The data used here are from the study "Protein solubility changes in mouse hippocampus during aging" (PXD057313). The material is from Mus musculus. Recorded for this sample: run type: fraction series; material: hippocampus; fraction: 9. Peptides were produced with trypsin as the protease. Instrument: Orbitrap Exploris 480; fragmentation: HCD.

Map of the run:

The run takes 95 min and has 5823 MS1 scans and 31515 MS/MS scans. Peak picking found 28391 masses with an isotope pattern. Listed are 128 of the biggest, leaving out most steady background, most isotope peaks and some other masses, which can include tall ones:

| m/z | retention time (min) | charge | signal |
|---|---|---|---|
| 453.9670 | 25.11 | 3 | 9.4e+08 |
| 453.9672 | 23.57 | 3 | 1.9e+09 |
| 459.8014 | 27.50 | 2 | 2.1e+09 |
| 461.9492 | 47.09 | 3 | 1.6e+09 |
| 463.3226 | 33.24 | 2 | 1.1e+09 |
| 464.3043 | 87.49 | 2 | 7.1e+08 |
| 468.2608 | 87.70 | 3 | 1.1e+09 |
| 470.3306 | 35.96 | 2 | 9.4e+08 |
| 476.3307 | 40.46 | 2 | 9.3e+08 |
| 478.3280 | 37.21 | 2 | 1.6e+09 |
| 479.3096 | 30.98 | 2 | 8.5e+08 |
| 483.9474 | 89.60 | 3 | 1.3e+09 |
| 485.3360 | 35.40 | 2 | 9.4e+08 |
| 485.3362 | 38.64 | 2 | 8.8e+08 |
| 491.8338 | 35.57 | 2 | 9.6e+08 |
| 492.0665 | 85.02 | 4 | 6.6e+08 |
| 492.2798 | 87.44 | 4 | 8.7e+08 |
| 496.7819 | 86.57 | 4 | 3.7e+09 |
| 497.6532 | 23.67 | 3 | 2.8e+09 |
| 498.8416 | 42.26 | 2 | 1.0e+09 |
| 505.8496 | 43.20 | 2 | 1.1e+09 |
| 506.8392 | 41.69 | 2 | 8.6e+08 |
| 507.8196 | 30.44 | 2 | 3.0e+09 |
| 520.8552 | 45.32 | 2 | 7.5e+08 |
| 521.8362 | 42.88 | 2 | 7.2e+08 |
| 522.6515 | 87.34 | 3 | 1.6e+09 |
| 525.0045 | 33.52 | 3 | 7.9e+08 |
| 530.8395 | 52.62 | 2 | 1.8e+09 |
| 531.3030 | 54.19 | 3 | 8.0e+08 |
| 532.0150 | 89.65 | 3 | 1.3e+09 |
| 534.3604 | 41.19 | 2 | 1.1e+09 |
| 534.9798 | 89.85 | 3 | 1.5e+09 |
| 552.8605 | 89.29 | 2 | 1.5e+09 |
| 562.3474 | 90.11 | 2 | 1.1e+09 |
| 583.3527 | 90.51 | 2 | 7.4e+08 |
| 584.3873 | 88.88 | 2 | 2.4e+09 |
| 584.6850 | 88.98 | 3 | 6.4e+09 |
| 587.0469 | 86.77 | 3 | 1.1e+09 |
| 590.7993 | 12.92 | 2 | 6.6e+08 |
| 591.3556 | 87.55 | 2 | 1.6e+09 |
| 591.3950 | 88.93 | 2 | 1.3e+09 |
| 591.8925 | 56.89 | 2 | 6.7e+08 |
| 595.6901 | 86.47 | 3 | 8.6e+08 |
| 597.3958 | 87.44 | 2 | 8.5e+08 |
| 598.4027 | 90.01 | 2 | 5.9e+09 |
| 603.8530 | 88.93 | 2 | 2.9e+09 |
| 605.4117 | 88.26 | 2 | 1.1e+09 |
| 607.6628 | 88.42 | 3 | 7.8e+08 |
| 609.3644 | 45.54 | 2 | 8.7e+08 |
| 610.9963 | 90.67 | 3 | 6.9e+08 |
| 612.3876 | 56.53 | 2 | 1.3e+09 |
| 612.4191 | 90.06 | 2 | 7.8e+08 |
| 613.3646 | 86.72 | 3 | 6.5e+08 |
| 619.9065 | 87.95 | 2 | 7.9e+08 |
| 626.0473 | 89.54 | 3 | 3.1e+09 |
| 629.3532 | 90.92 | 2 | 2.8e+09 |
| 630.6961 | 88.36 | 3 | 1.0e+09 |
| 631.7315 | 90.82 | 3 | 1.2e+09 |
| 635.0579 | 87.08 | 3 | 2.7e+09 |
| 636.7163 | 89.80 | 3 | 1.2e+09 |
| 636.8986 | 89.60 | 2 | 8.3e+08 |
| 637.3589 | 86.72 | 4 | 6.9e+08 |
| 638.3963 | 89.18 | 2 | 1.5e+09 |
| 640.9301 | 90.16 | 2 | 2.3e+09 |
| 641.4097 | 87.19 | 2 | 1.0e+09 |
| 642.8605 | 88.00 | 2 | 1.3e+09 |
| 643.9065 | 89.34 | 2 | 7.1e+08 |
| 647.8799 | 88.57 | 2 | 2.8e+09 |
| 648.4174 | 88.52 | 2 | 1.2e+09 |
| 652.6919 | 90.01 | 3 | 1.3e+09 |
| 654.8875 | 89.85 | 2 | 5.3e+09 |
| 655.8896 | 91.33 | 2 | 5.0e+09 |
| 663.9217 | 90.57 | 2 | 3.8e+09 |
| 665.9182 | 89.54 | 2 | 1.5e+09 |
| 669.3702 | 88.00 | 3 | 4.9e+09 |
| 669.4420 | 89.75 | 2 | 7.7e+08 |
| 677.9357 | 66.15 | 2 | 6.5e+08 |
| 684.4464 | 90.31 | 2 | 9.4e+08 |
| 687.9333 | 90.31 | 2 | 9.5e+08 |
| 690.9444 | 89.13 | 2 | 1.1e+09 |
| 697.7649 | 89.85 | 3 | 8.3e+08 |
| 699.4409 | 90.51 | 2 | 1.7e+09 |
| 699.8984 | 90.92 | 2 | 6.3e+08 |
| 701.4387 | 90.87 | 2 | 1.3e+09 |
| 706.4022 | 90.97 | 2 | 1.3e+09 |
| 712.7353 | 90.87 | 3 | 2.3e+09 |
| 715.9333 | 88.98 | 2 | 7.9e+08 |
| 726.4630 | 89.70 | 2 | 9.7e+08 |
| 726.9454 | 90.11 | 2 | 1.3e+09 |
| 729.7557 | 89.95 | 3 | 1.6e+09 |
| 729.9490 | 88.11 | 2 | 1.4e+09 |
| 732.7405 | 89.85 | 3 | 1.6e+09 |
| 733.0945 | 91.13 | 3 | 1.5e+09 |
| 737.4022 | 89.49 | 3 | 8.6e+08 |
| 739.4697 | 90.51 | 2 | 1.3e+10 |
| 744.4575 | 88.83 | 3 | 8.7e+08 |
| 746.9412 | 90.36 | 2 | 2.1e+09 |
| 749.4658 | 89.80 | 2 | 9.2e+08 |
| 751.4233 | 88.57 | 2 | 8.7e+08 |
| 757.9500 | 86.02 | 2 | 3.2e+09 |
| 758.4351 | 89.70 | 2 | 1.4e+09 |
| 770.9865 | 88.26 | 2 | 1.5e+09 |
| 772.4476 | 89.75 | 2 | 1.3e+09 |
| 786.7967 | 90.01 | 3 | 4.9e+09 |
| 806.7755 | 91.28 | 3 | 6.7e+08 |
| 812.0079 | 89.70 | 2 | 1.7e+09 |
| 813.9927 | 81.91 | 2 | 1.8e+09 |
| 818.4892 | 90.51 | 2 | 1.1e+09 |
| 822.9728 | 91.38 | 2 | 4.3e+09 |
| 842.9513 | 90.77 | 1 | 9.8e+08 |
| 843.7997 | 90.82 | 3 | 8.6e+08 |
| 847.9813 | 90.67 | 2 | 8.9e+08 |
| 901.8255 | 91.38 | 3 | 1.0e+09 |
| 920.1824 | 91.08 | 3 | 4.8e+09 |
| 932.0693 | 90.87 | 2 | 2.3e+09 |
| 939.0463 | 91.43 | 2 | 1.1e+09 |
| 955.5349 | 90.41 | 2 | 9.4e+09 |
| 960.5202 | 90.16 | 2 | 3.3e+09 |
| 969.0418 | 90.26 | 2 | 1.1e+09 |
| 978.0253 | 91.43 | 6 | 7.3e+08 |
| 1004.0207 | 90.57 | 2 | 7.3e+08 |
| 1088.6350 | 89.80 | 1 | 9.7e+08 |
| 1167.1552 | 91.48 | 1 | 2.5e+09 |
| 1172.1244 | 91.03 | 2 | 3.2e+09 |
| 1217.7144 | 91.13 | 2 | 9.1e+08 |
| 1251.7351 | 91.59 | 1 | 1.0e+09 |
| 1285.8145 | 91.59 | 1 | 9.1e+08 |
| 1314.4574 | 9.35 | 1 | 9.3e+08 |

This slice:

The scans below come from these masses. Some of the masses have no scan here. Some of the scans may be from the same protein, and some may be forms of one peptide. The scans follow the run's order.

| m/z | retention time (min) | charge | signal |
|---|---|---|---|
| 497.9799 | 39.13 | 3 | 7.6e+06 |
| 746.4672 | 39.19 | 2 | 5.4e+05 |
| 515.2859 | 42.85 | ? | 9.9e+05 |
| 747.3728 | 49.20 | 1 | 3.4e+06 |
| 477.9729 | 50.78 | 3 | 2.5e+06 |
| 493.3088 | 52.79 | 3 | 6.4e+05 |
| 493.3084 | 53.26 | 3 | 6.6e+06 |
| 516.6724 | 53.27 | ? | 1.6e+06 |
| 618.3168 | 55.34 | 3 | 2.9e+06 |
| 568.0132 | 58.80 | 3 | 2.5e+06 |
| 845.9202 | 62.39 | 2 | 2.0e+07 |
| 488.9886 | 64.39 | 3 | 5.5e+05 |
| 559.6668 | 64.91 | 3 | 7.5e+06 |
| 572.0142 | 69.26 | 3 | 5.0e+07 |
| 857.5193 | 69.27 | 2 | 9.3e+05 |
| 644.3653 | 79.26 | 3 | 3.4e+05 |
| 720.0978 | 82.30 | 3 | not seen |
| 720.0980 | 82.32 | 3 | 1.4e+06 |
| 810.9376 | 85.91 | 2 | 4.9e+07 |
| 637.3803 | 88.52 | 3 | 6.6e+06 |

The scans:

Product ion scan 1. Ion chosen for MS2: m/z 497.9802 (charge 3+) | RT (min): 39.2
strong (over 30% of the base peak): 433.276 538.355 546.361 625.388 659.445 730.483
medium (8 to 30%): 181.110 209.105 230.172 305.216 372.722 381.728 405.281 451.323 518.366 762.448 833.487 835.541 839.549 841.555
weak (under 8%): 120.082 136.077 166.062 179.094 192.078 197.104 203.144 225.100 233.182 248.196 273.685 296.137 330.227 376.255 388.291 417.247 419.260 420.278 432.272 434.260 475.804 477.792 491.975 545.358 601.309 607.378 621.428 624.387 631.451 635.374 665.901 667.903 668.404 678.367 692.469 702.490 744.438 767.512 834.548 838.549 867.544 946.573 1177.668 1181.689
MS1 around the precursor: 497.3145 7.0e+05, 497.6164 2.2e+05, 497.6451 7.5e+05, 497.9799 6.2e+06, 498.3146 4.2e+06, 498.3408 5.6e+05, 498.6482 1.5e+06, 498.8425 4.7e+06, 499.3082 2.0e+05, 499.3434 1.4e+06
Peptide: (tmtpro)-QIIAHSSK(tmtpro)
Confidence: 99%
From: Rab3 GTPase-activating protein catalytic subunit (Rab3gap1, Q80UJ7)
Fragment matches:
181.110 int AH-CO
197.104 int HS-CO
209.105 int AH
225.100 int HS
296.137 int AHS
305.216 cleaved tag
372.722 y4-H2O 2+
381.728 y4 2+
405.281 a1
417.247 y5 2+
433.276 b1
451.323 y1
477.792 b6 2+
491.975 parent-H2O 3+
518.366 a2
538.355 y2
546.361 b2
607.378 y3-H2O
625.388 y3
631.451 a3
659.445 b3
702.490 a4
730.483 b4
744.438 y4-H2O
762.448 y4
833.487 y5
839.549 a5
867.544 b5
946.573 y6

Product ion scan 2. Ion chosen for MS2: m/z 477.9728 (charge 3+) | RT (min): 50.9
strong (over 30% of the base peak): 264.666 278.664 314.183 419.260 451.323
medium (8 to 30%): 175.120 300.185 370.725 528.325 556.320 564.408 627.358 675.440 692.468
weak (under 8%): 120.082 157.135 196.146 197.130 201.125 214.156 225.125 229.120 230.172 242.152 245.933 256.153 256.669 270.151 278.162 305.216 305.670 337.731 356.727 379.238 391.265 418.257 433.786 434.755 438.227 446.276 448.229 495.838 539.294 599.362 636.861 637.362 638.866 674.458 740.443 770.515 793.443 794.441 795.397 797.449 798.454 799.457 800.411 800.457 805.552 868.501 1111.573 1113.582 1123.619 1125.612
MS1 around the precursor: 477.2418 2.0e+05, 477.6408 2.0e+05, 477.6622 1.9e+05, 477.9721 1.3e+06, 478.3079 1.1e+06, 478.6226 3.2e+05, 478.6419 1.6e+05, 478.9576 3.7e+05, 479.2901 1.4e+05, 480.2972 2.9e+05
Peptide: (tmtpro)-NHALQIK(tmtpro)
Confidence: 99%
From: GDP-Man:Man(3)GlcNAc(2)-PP-Dol alpha-1,2-mannosyltransferase (Alg11, Q3TZM9)
Fragment matches:
214.156 int LQ-CO
242.152 int LQ
270.151 b2-NH3 2+
278.664 b2 2+
305.216 cleaved tag
305.670 b3-NH3 2+
314.183 b3 2+
370.725 b4 2+
391.265 a1
419.260 b1
434.755 b5 2+
451.323 y1
528.325 a2
539.294 b2-NH3
556.320 b2
564.408 y2
599.362 a3
627.358 b3
674.458 y3-H2O
675.440 y3-NH3
692.468 y3
740.443 b4
805.552 y4
868.501 b5

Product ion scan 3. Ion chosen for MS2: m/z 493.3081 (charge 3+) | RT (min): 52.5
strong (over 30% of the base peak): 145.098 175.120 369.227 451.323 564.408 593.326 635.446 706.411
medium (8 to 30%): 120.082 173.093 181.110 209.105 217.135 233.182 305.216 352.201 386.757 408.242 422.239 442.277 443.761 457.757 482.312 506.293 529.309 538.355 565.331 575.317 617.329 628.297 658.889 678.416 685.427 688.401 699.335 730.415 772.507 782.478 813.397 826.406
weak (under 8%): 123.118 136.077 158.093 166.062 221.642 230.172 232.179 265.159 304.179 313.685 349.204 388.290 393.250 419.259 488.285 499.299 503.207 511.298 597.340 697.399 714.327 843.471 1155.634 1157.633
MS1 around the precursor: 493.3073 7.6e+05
Peptide: (tmtpro)-NSSLHALK(tmtpro)
Confidence: 99%
From: Sorbin and SH3 domain-containing protein 2 (Sorbs2, Q3UTJ2)
Fragment matches:
181.110 int HA-CO
209.105 int HA
305.216 cleaved tag
386.757 y4 2+
419.259 b1
422.239 b5 2+
451.323 y1
457.757 b6 2+
488.285 b2-H2O
506.293 b2
564.408 y2
565.331 a3
575.317 b3-H2O
593.326 b3
635.446 y3
678.416 a4
688.401 b4-H2O
706.411 b4
772.507 y4
843.471 b5

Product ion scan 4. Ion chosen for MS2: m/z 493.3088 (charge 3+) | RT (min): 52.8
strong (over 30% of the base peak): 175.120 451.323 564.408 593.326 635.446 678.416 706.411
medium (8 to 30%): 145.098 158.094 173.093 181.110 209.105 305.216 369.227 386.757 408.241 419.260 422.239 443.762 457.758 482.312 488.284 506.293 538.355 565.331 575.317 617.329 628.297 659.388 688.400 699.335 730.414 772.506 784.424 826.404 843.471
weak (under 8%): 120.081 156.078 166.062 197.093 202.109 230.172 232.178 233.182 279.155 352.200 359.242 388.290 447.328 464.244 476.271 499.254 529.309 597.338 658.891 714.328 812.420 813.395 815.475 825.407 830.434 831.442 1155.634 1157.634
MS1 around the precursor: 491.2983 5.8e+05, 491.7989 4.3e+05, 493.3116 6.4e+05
The same precursor as scan 3 and at about the same time. The peaks in common include that scan's b5, b5 2+, b6 2+, y1, y2, y3, y4 and y4 2+.
Peptide: (tmtpro)-NSSLHALK(tmtpro)
Confidence: 99%
From: Sorbin and SH3 domain-containing protein 2 (Sorbs2, Q3UTJ2)
Fragment matches:
181.110 int HA-CO
209.105 int HA
305.216 cleaved tag
386.757 y4 2+
419.260 b1
422.239 b5 2+
451.323 y1
457.758 b6 2+
488.284 b2-H2O
506.293 b2
564.408 y2
565.331 a3
575.317 b3-H2O
593.326 b3
635.446 y3
678.416 a4
688.400 b4-H2O
706.411 b4
772.506 y4
815.475 a5
843.471 b5

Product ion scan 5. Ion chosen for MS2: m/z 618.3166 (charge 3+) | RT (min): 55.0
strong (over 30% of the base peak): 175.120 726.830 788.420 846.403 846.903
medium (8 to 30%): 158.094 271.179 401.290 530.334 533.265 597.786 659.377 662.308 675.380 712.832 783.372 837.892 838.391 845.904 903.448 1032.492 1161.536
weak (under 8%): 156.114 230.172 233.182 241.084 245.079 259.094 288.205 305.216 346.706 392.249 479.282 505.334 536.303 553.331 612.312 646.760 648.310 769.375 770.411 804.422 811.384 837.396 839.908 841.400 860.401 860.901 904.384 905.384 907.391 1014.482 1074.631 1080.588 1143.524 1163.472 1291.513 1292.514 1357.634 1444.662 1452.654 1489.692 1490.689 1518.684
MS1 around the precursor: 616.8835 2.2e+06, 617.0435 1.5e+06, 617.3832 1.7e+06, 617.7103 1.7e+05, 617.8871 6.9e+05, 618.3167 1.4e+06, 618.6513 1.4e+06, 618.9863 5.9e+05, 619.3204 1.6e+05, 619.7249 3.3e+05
Peptide: (tmtpro)-SSGREEDEEELLR
Confidence: 99%
From: Actin-binding LIM protein 1 (Ablim1, Q8K4G5)
Fragment matches:
158.094 y1-NH3
175.120 y1
241.084 int EE-H2O
245.079 int ED
259.094 int EE
271.179 y2-NH3
288.205 y2
305.216 cleaved tag
346.706 b4 2+
392.249 b1
401.290 y3
479.282 b2
530.334 y4
533.265 b7 2+
536.303 b3
597.786 b8 2+
612.312 parent-H2O 3+
659.377 y5
662.308 b9 2+
675.380 b4-NH3
726.830 b10 2+
770.411 y6-H2O
783.372 b11 2+
788.420 y6
804.422 b5-NH3
839.908 b12 2+
903.448 y7
1014.482 y8-H2O
1032.492 y8
1143.524 y9-H2O
1161.536 y9
1357.634 y11-NH3
1444.662 y12-NH3
1452.654 b10

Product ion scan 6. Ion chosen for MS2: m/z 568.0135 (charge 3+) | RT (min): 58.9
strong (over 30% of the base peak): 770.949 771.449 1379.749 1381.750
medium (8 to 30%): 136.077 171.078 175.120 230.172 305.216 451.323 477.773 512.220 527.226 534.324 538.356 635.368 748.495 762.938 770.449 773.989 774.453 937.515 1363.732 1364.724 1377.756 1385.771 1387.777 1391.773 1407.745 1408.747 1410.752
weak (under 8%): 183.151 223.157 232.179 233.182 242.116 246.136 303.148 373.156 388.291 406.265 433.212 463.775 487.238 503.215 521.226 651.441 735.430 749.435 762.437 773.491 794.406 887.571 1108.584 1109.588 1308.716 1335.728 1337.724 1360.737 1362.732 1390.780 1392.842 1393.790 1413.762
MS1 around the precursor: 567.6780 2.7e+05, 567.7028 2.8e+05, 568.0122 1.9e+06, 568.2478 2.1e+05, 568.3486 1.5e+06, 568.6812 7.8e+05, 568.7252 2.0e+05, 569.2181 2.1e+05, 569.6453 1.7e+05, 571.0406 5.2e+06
Peptide: (tmtpro)-TQTYRPLSK(tmtpro)
Confidence: 99%
From: Sorbin and SH3 domain-containing protein 2 (Sorbs2, Q3UTJ2)
Fragment matches:
136.077 immonium Y
305.216 cleaved tag
406.265 b1
451.323 y1
477.773 b5 2+
534.324 b2
538.356 y2
635.368 b3
651.441 y3
748.495 y4
887.571 y5-NH3
937.515 b5-NH3

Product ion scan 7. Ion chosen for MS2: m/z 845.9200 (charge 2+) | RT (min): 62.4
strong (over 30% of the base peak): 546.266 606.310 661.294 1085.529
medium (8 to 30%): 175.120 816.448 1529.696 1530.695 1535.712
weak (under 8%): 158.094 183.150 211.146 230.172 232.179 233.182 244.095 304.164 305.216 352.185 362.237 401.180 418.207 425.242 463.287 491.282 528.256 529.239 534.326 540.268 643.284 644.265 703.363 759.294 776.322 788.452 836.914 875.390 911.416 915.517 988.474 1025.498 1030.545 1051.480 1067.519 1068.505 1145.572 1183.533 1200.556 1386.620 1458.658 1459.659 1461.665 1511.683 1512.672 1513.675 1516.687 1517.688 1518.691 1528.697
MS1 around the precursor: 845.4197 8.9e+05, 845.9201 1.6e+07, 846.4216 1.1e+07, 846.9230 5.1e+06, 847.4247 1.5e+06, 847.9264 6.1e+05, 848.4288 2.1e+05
Peptide: (tmtpro)-GEDPLVDDQNER
Confidence: 99%
From: SLIT-ROBO Rho GTPase-activating protein 3 (Srgap3, Q812A2)
Fragment matches:
158.094 y1-NH3
175.120 y1
183.150 int PL-CO
211.146 int PL
244.095 int DQ
304.164 y2
305.216 cleaved tag
362.237 b1
401.180 y3-NH3
418.207 y3
425.242 int DPLV
463.287 a2
491.282 b2
528.256 y4-H2O
529.239 y4-NH3
540.268 int PLVDD
546.266 y4
606.310 b3
643.284 y5-H2O
644.265 y5-NH3
661.294 y5
703.363 b4
759.294 y6-NH3
776.322 y6
788.452 a5
816.448 b5
836.914 parent-H2O 2+
875.390 y7
915.517 b6
988.474 y8
1030.545 b7
1067.519 y9-H2O
1068.505 y9-NH3
1085.529 y9
1145.572 b8
1183.533 y10-NH3
1200.556 y10

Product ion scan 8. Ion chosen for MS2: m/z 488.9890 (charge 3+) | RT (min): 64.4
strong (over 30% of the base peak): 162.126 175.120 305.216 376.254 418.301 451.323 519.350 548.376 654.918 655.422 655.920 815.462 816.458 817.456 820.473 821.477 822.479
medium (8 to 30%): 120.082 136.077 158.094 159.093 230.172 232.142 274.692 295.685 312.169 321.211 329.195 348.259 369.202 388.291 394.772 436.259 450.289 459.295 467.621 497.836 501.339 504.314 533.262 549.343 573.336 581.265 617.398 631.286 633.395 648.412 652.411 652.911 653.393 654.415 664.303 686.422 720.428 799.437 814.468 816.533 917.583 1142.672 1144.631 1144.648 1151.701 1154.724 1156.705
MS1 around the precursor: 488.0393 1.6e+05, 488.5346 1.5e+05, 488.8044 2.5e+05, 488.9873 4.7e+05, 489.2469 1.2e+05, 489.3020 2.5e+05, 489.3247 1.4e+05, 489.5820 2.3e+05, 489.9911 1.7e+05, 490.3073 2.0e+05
Peptide: (tmtpro)-RELITPK(tmtpro)
Confidence: 90%
From: Developmentally-regulated GTP-binding protein 1 (Drg1, P32233)
Fragment matches:
274.692 y2 2+
295.685 b2 2+
305.216 cleaved tag
450.289 b5-H2O 2+
451.323 y1
459.295 b5 2+
548.376 y2
573.336 b2-NH3
686.422 b3-NH3
816.533 b4
917.583 b5

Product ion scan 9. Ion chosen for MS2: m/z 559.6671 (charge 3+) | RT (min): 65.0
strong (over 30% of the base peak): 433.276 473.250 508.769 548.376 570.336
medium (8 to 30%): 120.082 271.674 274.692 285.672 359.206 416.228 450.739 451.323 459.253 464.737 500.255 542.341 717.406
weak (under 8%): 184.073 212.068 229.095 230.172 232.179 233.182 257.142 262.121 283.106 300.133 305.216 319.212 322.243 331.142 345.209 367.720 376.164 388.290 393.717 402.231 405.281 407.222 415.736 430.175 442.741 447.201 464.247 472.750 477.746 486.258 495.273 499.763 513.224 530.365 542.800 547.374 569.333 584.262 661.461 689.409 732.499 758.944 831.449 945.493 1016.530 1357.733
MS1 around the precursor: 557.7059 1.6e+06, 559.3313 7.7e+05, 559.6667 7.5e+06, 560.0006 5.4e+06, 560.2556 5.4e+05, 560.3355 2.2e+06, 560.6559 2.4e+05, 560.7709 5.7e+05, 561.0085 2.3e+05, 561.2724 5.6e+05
Peptide: (tmtpro)-QHFNNALPK(tmtpro)
Confidence: 99%
From: Serine/threonine-protein kinase DCLK2 (Dclk2, Q6PGN3)
Fragment matches:
120.082 immonium F
229.095 int NN
262.121 int FN
274.692 y2 2+
285.672 b2 2+
300.133 int NNA
305.216 cleaved tag
359.206 b3 2+
376.164 int FNN
405.281 a1
407.222 b4-H2O 2+
416.228 b4 2+
433.276 b1
447.201 int FNNA
451.323 y1
464.247 b5-H2O 2+
464.737 b5-NH3 2+
473.250 b5 2+
499.763 b6-H2O 2+
500.255 b6-NH3 2+
508.769 b6 2+
513.224 int HFNN
530.365 y2-H2O
542.341 a2
548.376 y2
570.336 b2
661.461 y3
689.409 a3
717.406 b3
732.499 y4
831.449 b4
945.493 b5
1016.530 b6

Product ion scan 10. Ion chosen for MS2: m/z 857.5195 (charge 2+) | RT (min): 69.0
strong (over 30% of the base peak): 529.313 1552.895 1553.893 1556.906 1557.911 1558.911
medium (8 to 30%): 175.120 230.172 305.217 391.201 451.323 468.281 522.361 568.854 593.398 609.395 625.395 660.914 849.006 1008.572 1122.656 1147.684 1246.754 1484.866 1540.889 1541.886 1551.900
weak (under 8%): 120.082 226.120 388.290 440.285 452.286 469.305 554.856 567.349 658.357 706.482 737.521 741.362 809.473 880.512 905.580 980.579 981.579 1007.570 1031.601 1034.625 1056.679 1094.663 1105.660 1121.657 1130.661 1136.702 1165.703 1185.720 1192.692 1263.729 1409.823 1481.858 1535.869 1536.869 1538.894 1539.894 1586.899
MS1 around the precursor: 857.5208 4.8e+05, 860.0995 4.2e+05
Peptide: (tmtpro)-YVGK(tmtpro)EPSGLR
Confidence: 98%
From: Glutaminase kidney isoform, mitochondrial (Gls, D3Z7P3)
Fragment matches:
175.120 y1
305.217 cleaved tag
440.285 a1
468.281 b1
529.313 y5
567.349 b2
658.357 y6
849.006 parent-NH3 2+
1056.679 b4
1130.661 y8-NH3
1147.684 y8
1185.720 b5
1246.754 y9

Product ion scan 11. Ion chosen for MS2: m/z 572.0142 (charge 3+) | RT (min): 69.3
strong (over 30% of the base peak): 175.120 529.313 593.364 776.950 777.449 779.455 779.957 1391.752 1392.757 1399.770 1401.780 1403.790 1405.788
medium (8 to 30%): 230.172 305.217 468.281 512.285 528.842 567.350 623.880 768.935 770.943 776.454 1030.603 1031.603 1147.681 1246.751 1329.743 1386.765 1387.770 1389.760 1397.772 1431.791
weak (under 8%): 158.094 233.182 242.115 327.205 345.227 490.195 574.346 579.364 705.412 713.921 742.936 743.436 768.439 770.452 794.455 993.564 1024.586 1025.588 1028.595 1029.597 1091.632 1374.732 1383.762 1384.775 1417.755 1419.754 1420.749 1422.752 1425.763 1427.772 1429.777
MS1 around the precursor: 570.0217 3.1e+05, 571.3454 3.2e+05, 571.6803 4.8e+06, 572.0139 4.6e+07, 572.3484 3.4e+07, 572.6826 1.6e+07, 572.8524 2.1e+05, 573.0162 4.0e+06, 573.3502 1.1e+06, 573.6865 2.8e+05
Same neutral mass as scan 10, at another charge and at about the same time. Shared peaks include scan 10's b1, b2, y1, y5, y8 and y9.
Peptide: (tmtpro)-YVGK(tmtpro)EPSGLR
Confidence: 99%
From: Glutaminase kidney isoform, mitochondrial (Gls, D3Z7P3)
Fragment matches:
158.094 y1-NH3
175.120 y1
242.115 int PSG
305.217 cleaved tag
345.227 y3
468.281 b1
512.285 y5-NH3
528.842 b4 2+
529.313 y5
567.350 b2
574.346 y8 2+
593.364 b5 2+
623.880 y9 2+
713.921 b8 2+
1147.681 y8
1246.751 y9

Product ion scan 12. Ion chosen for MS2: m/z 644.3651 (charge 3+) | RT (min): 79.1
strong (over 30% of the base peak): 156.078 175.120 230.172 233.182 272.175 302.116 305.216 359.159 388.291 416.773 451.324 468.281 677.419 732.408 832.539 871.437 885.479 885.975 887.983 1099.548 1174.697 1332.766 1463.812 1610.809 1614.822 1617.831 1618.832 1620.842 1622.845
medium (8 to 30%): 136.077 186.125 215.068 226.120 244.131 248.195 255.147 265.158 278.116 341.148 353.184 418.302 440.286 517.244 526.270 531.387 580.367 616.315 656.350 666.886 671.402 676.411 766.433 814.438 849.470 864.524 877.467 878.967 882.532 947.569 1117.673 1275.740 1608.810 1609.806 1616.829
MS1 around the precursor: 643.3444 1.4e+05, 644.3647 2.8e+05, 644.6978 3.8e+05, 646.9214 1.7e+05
Peptide: (tmtpro)-YMGTGGIDQK(tmtpro)PR
Confidence: 99%
From: Cell surface hyaluronidase (Cemip2, Q5FWI3)
Fragment matches:
136.077 immonium Y
175.120 y1
255.147 y2-NH3
272.175 y2
305.216 cleaved tag
416.773 y4 2+
440.286 a1
468.281 b1
656.350 b3
666.886 y10 2+
732.408 y11 2+
832.539 y4
871.437 b6
947.569 y5
1099.548 b8
1117.673 y7
1174.697 y8
1275.740 y9
1332.766 y10
1463.812 y11

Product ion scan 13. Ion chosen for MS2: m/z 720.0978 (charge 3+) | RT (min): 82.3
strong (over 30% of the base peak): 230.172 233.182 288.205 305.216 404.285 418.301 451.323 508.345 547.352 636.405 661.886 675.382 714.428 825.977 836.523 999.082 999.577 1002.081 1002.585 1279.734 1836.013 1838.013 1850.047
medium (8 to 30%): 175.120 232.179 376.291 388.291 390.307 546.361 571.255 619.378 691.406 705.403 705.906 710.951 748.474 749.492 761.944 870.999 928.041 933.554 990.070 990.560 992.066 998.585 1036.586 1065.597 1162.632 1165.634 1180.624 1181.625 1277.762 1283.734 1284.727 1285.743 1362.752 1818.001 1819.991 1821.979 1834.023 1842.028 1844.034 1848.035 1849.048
Peptide: (tmtpro)-LQK(tmtpro)DNDSLQGK(tmtpro)
Confidence: 99%
From: Rab GTPase-binding effector protein 1 (Rabep1, O35551)
Fragment matches:
305.216 cleaved tag
390.307 a1
418.301 b1
451.323 y1
508.345 y2
546.361 b2
547.352 b4 2+
619.378 y3-NH3
636.405 y3
661.886 b6 2+
705.403 b7 2+
705.906 b7 2+ M+1
714.428 parent-NH3 3+
749.492 y4
761.944 b8 2+
825.977 b9 2+
836.523 y5
870.999 y10 2+
1065.597 y7
1180.624 y8
1181.625 y8 M+1

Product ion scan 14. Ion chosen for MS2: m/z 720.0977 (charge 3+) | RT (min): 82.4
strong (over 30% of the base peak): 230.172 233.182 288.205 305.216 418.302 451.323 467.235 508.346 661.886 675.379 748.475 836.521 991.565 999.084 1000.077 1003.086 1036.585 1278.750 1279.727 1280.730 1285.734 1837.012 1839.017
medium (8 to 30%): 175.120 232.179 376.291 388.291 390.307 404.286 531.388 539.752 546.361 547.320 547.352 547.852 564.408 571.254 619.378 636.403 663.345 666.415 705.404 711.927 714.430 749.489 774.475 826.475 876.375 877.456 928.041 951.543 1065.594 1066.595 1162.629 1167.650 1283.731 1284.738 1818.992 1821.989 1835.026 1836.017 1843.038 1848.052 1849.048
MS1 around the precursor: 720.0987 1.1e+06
Same precursor as scan 13 and at about the same time. Recurring here: scan 13's b6 2+, b7 2+, y1, y2, y3, y4, y5 and y7.
Peptide: (tmtpro)-LQK(tmtpro)DNDSLQGK(tmtpro)
Confidence: 99%
From: Rab GTPase-binding effector protein 1 (Rabep1, O35551)
Fragment matches:
305.216 cleaved tag
390.307 a1
418.302 b1
451.323 y1
508.346 y2
546.361 b2
547.352 b4 2+
547.852 b4 2+ M+1
619.378 y3-NH3
636.403 y3
661.886 b6 2+
705.404 b7 2+
749.489 y4
836.521 y5
951.543 y6
1065.594 y7
1066.595 y7 M+1

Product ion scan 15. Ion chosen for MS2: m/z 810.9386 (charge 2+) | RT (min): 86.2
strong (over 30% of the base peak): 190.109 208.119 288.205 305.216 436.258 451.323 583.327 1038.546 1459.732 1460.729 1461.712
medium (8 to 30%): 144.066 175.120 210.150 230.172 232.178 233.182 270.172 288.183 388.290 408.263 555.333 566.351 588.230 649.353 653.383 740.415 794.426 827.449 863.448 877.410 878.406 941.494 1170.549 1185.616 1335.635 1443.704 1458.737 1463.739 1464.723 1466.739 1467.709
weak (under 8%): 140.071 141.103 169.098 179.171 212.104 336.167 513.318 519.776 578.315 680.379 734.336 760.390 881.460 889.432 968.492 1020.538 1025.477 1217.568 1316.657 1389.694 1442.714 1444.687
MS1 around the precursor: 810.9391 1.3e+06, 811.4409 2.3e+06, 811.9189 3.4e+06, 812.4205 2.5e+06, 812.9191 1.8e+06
Peptide: (tmtpro)-MFPNSSSDK(tmtpro)
Confidence: 99%
From: SLIT-ROBO Rho GTPase-activating protein 3 (Srgap3, Q812A2)
Fragment matches:
212.104 int PN
305.216 cleaved tag
408.263 a1
436.258 b1
451.323 y1
519.776 y7 2+
555.333 a2
566.351 y2
583.327 b2
588.230 int PNSSSD
653.383 y3
680.379 b3
740.415 y4
794.426 b4
827.449 y5
863.448 b5-H2O
881.460 b5
941.494 y6
968.492 b6
1020.538 y7-H2O
1038.546 y7
1170.549 b8
1185.616 y8

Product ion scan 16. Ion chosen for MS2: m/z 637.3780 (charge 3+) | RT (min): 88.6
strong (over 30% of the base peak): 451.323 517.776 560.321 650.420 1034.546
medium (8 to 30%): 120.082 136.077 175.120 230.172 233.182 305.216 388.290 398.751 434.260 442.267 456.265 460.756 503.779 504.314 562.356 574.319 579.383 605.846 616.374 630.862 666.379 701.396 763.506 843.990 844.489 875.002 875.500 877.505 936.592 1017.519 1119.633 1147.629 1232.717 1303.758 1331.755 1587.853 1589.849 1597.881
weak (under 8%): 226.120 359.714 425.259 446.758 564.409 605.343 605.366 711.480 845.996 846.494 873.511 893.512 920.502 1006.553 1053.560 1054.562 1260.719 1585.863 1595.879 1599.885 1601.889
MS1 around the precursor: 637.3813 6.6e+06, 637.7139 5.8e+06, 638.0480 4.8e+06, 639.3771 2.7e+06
Peptide: (tmtpro)-RQEMANILAQK(tmtpro)
Confidence: 99%
From: Engulfment and cell motility protein 1 (Elmo1, Q8BPU7)
Fragment matches:
305.216 cleaved tag
359.714 b3 2+
451.323 y1
460.756 b5 2+
517.776 b6 2+
562.356 y2-NH3
574.319 b7 2+
579.383 y2
630.862 b8 2+
650.420 y3
666.379 b9 2+
701.396 b3-NH3
763.506 y4
920.502 b5
1006.553 a6
1017.519 b6-NH3
1034.546 b6
1119.633 a7
1147.629 b7
1232.717 a8
1260.719 b8
1303.758 y9-H2O
1331.755 b9

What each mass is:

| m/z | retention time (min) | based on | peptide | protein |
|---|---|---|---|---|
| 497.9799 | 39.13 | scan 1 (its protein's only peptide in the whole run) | (tmtpro)-QIIAHSSK(tmtpro) | Rab3gap1 (rests on one peptide) |
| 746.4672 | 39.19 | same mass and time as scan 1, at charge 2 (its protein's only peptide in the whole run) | (tmtpro)-QIIAHSSK(tmtpro) | Rab3gap1 (rests on one peptide) |
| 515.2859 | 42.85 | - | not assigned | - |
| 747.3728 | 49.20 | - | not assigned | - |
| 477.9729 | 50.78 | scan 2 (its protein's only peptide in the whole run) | (tmtpro)-NHALQIK(tmtpro) | Alg11 (rests on one peptide) |
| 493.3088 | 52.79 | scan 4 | (tmtpro)-NSSLHALK(tmtpro) | Sorbs2 |
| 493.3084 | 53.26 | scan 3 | (tmtpro)-NSSLHALK(tmtpro) | Sorbs2 |
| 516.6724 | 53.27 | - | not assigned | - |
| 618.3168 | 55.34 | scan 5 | (tmtpro)-SSGREEDEEELLR | Ablim1 |
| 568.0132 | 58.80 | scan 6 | (tmtpro)-TQTYRPLSK(tmtpro) | Sorbs2 |
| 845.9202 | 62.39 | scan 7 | (tmtpro)-GEDPLVDDQNER | Srgap3 |
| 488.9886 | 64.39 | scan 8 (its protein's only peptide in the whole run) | (tmtpro)-RELITPK(tmtpro) | Drg1 (rests on one peptide) |
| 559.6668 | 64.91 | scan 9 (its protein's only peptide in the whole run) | (tmtpro)-QHFNNALPK(tmtpro) | Dclk2 (rests on one peptide) |
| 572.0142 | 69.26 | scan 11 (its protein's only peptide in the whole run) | (tmtpro)-YVGK(tmtpro)EPSGLR | Gls (rests on one peptide) |
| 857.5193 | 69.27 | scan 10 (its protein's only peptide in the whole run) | (tmtpro)-YVGK(tmtpro)EPSGLR | Gls (rests on one peptide) |
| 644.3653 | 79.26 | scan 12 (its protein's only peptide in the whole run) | (tmtpro)-YMGTGGIDQK(tmtpro)PR | Cemip2 (rests on one peptide) |
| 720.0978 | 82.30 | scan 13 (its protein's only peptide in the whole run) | (tmtpro)-LQK(tmtpro)DNDSLQGK(tmtpro) | Rabep1 (rests on one peptide) |
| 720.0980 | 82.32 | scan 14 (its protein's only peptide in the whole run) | (tmtpro)-LQK(tmtpro)DNDSLQGK(tmtpro) | Rabep1 (rests on one peptide) |
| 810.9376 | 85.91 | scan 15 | (tmtpro)-MFPNSSSDK(tmtpro) | Srgap3 |
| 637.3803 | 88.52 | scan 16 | (tmtpro)-RQEMANILAQK(tmtpro) | Elmo1 |

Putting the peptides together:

- Scans 3, 4 and 6: 2 peptides of Sorbin and SH3 domain-containing protein 2 (Sorbs2, Q3UTJ2). These scans cover residues 228-236 and 851-858 of its 1180 residues.
- Scans 7 and 15: 2 peptides of SLIT-ROBO Rho GTPase-activating protein 3 (Srgap3, Q812A2). These scans cover residues 560-571 and 1087-1095 of its 1099 residues.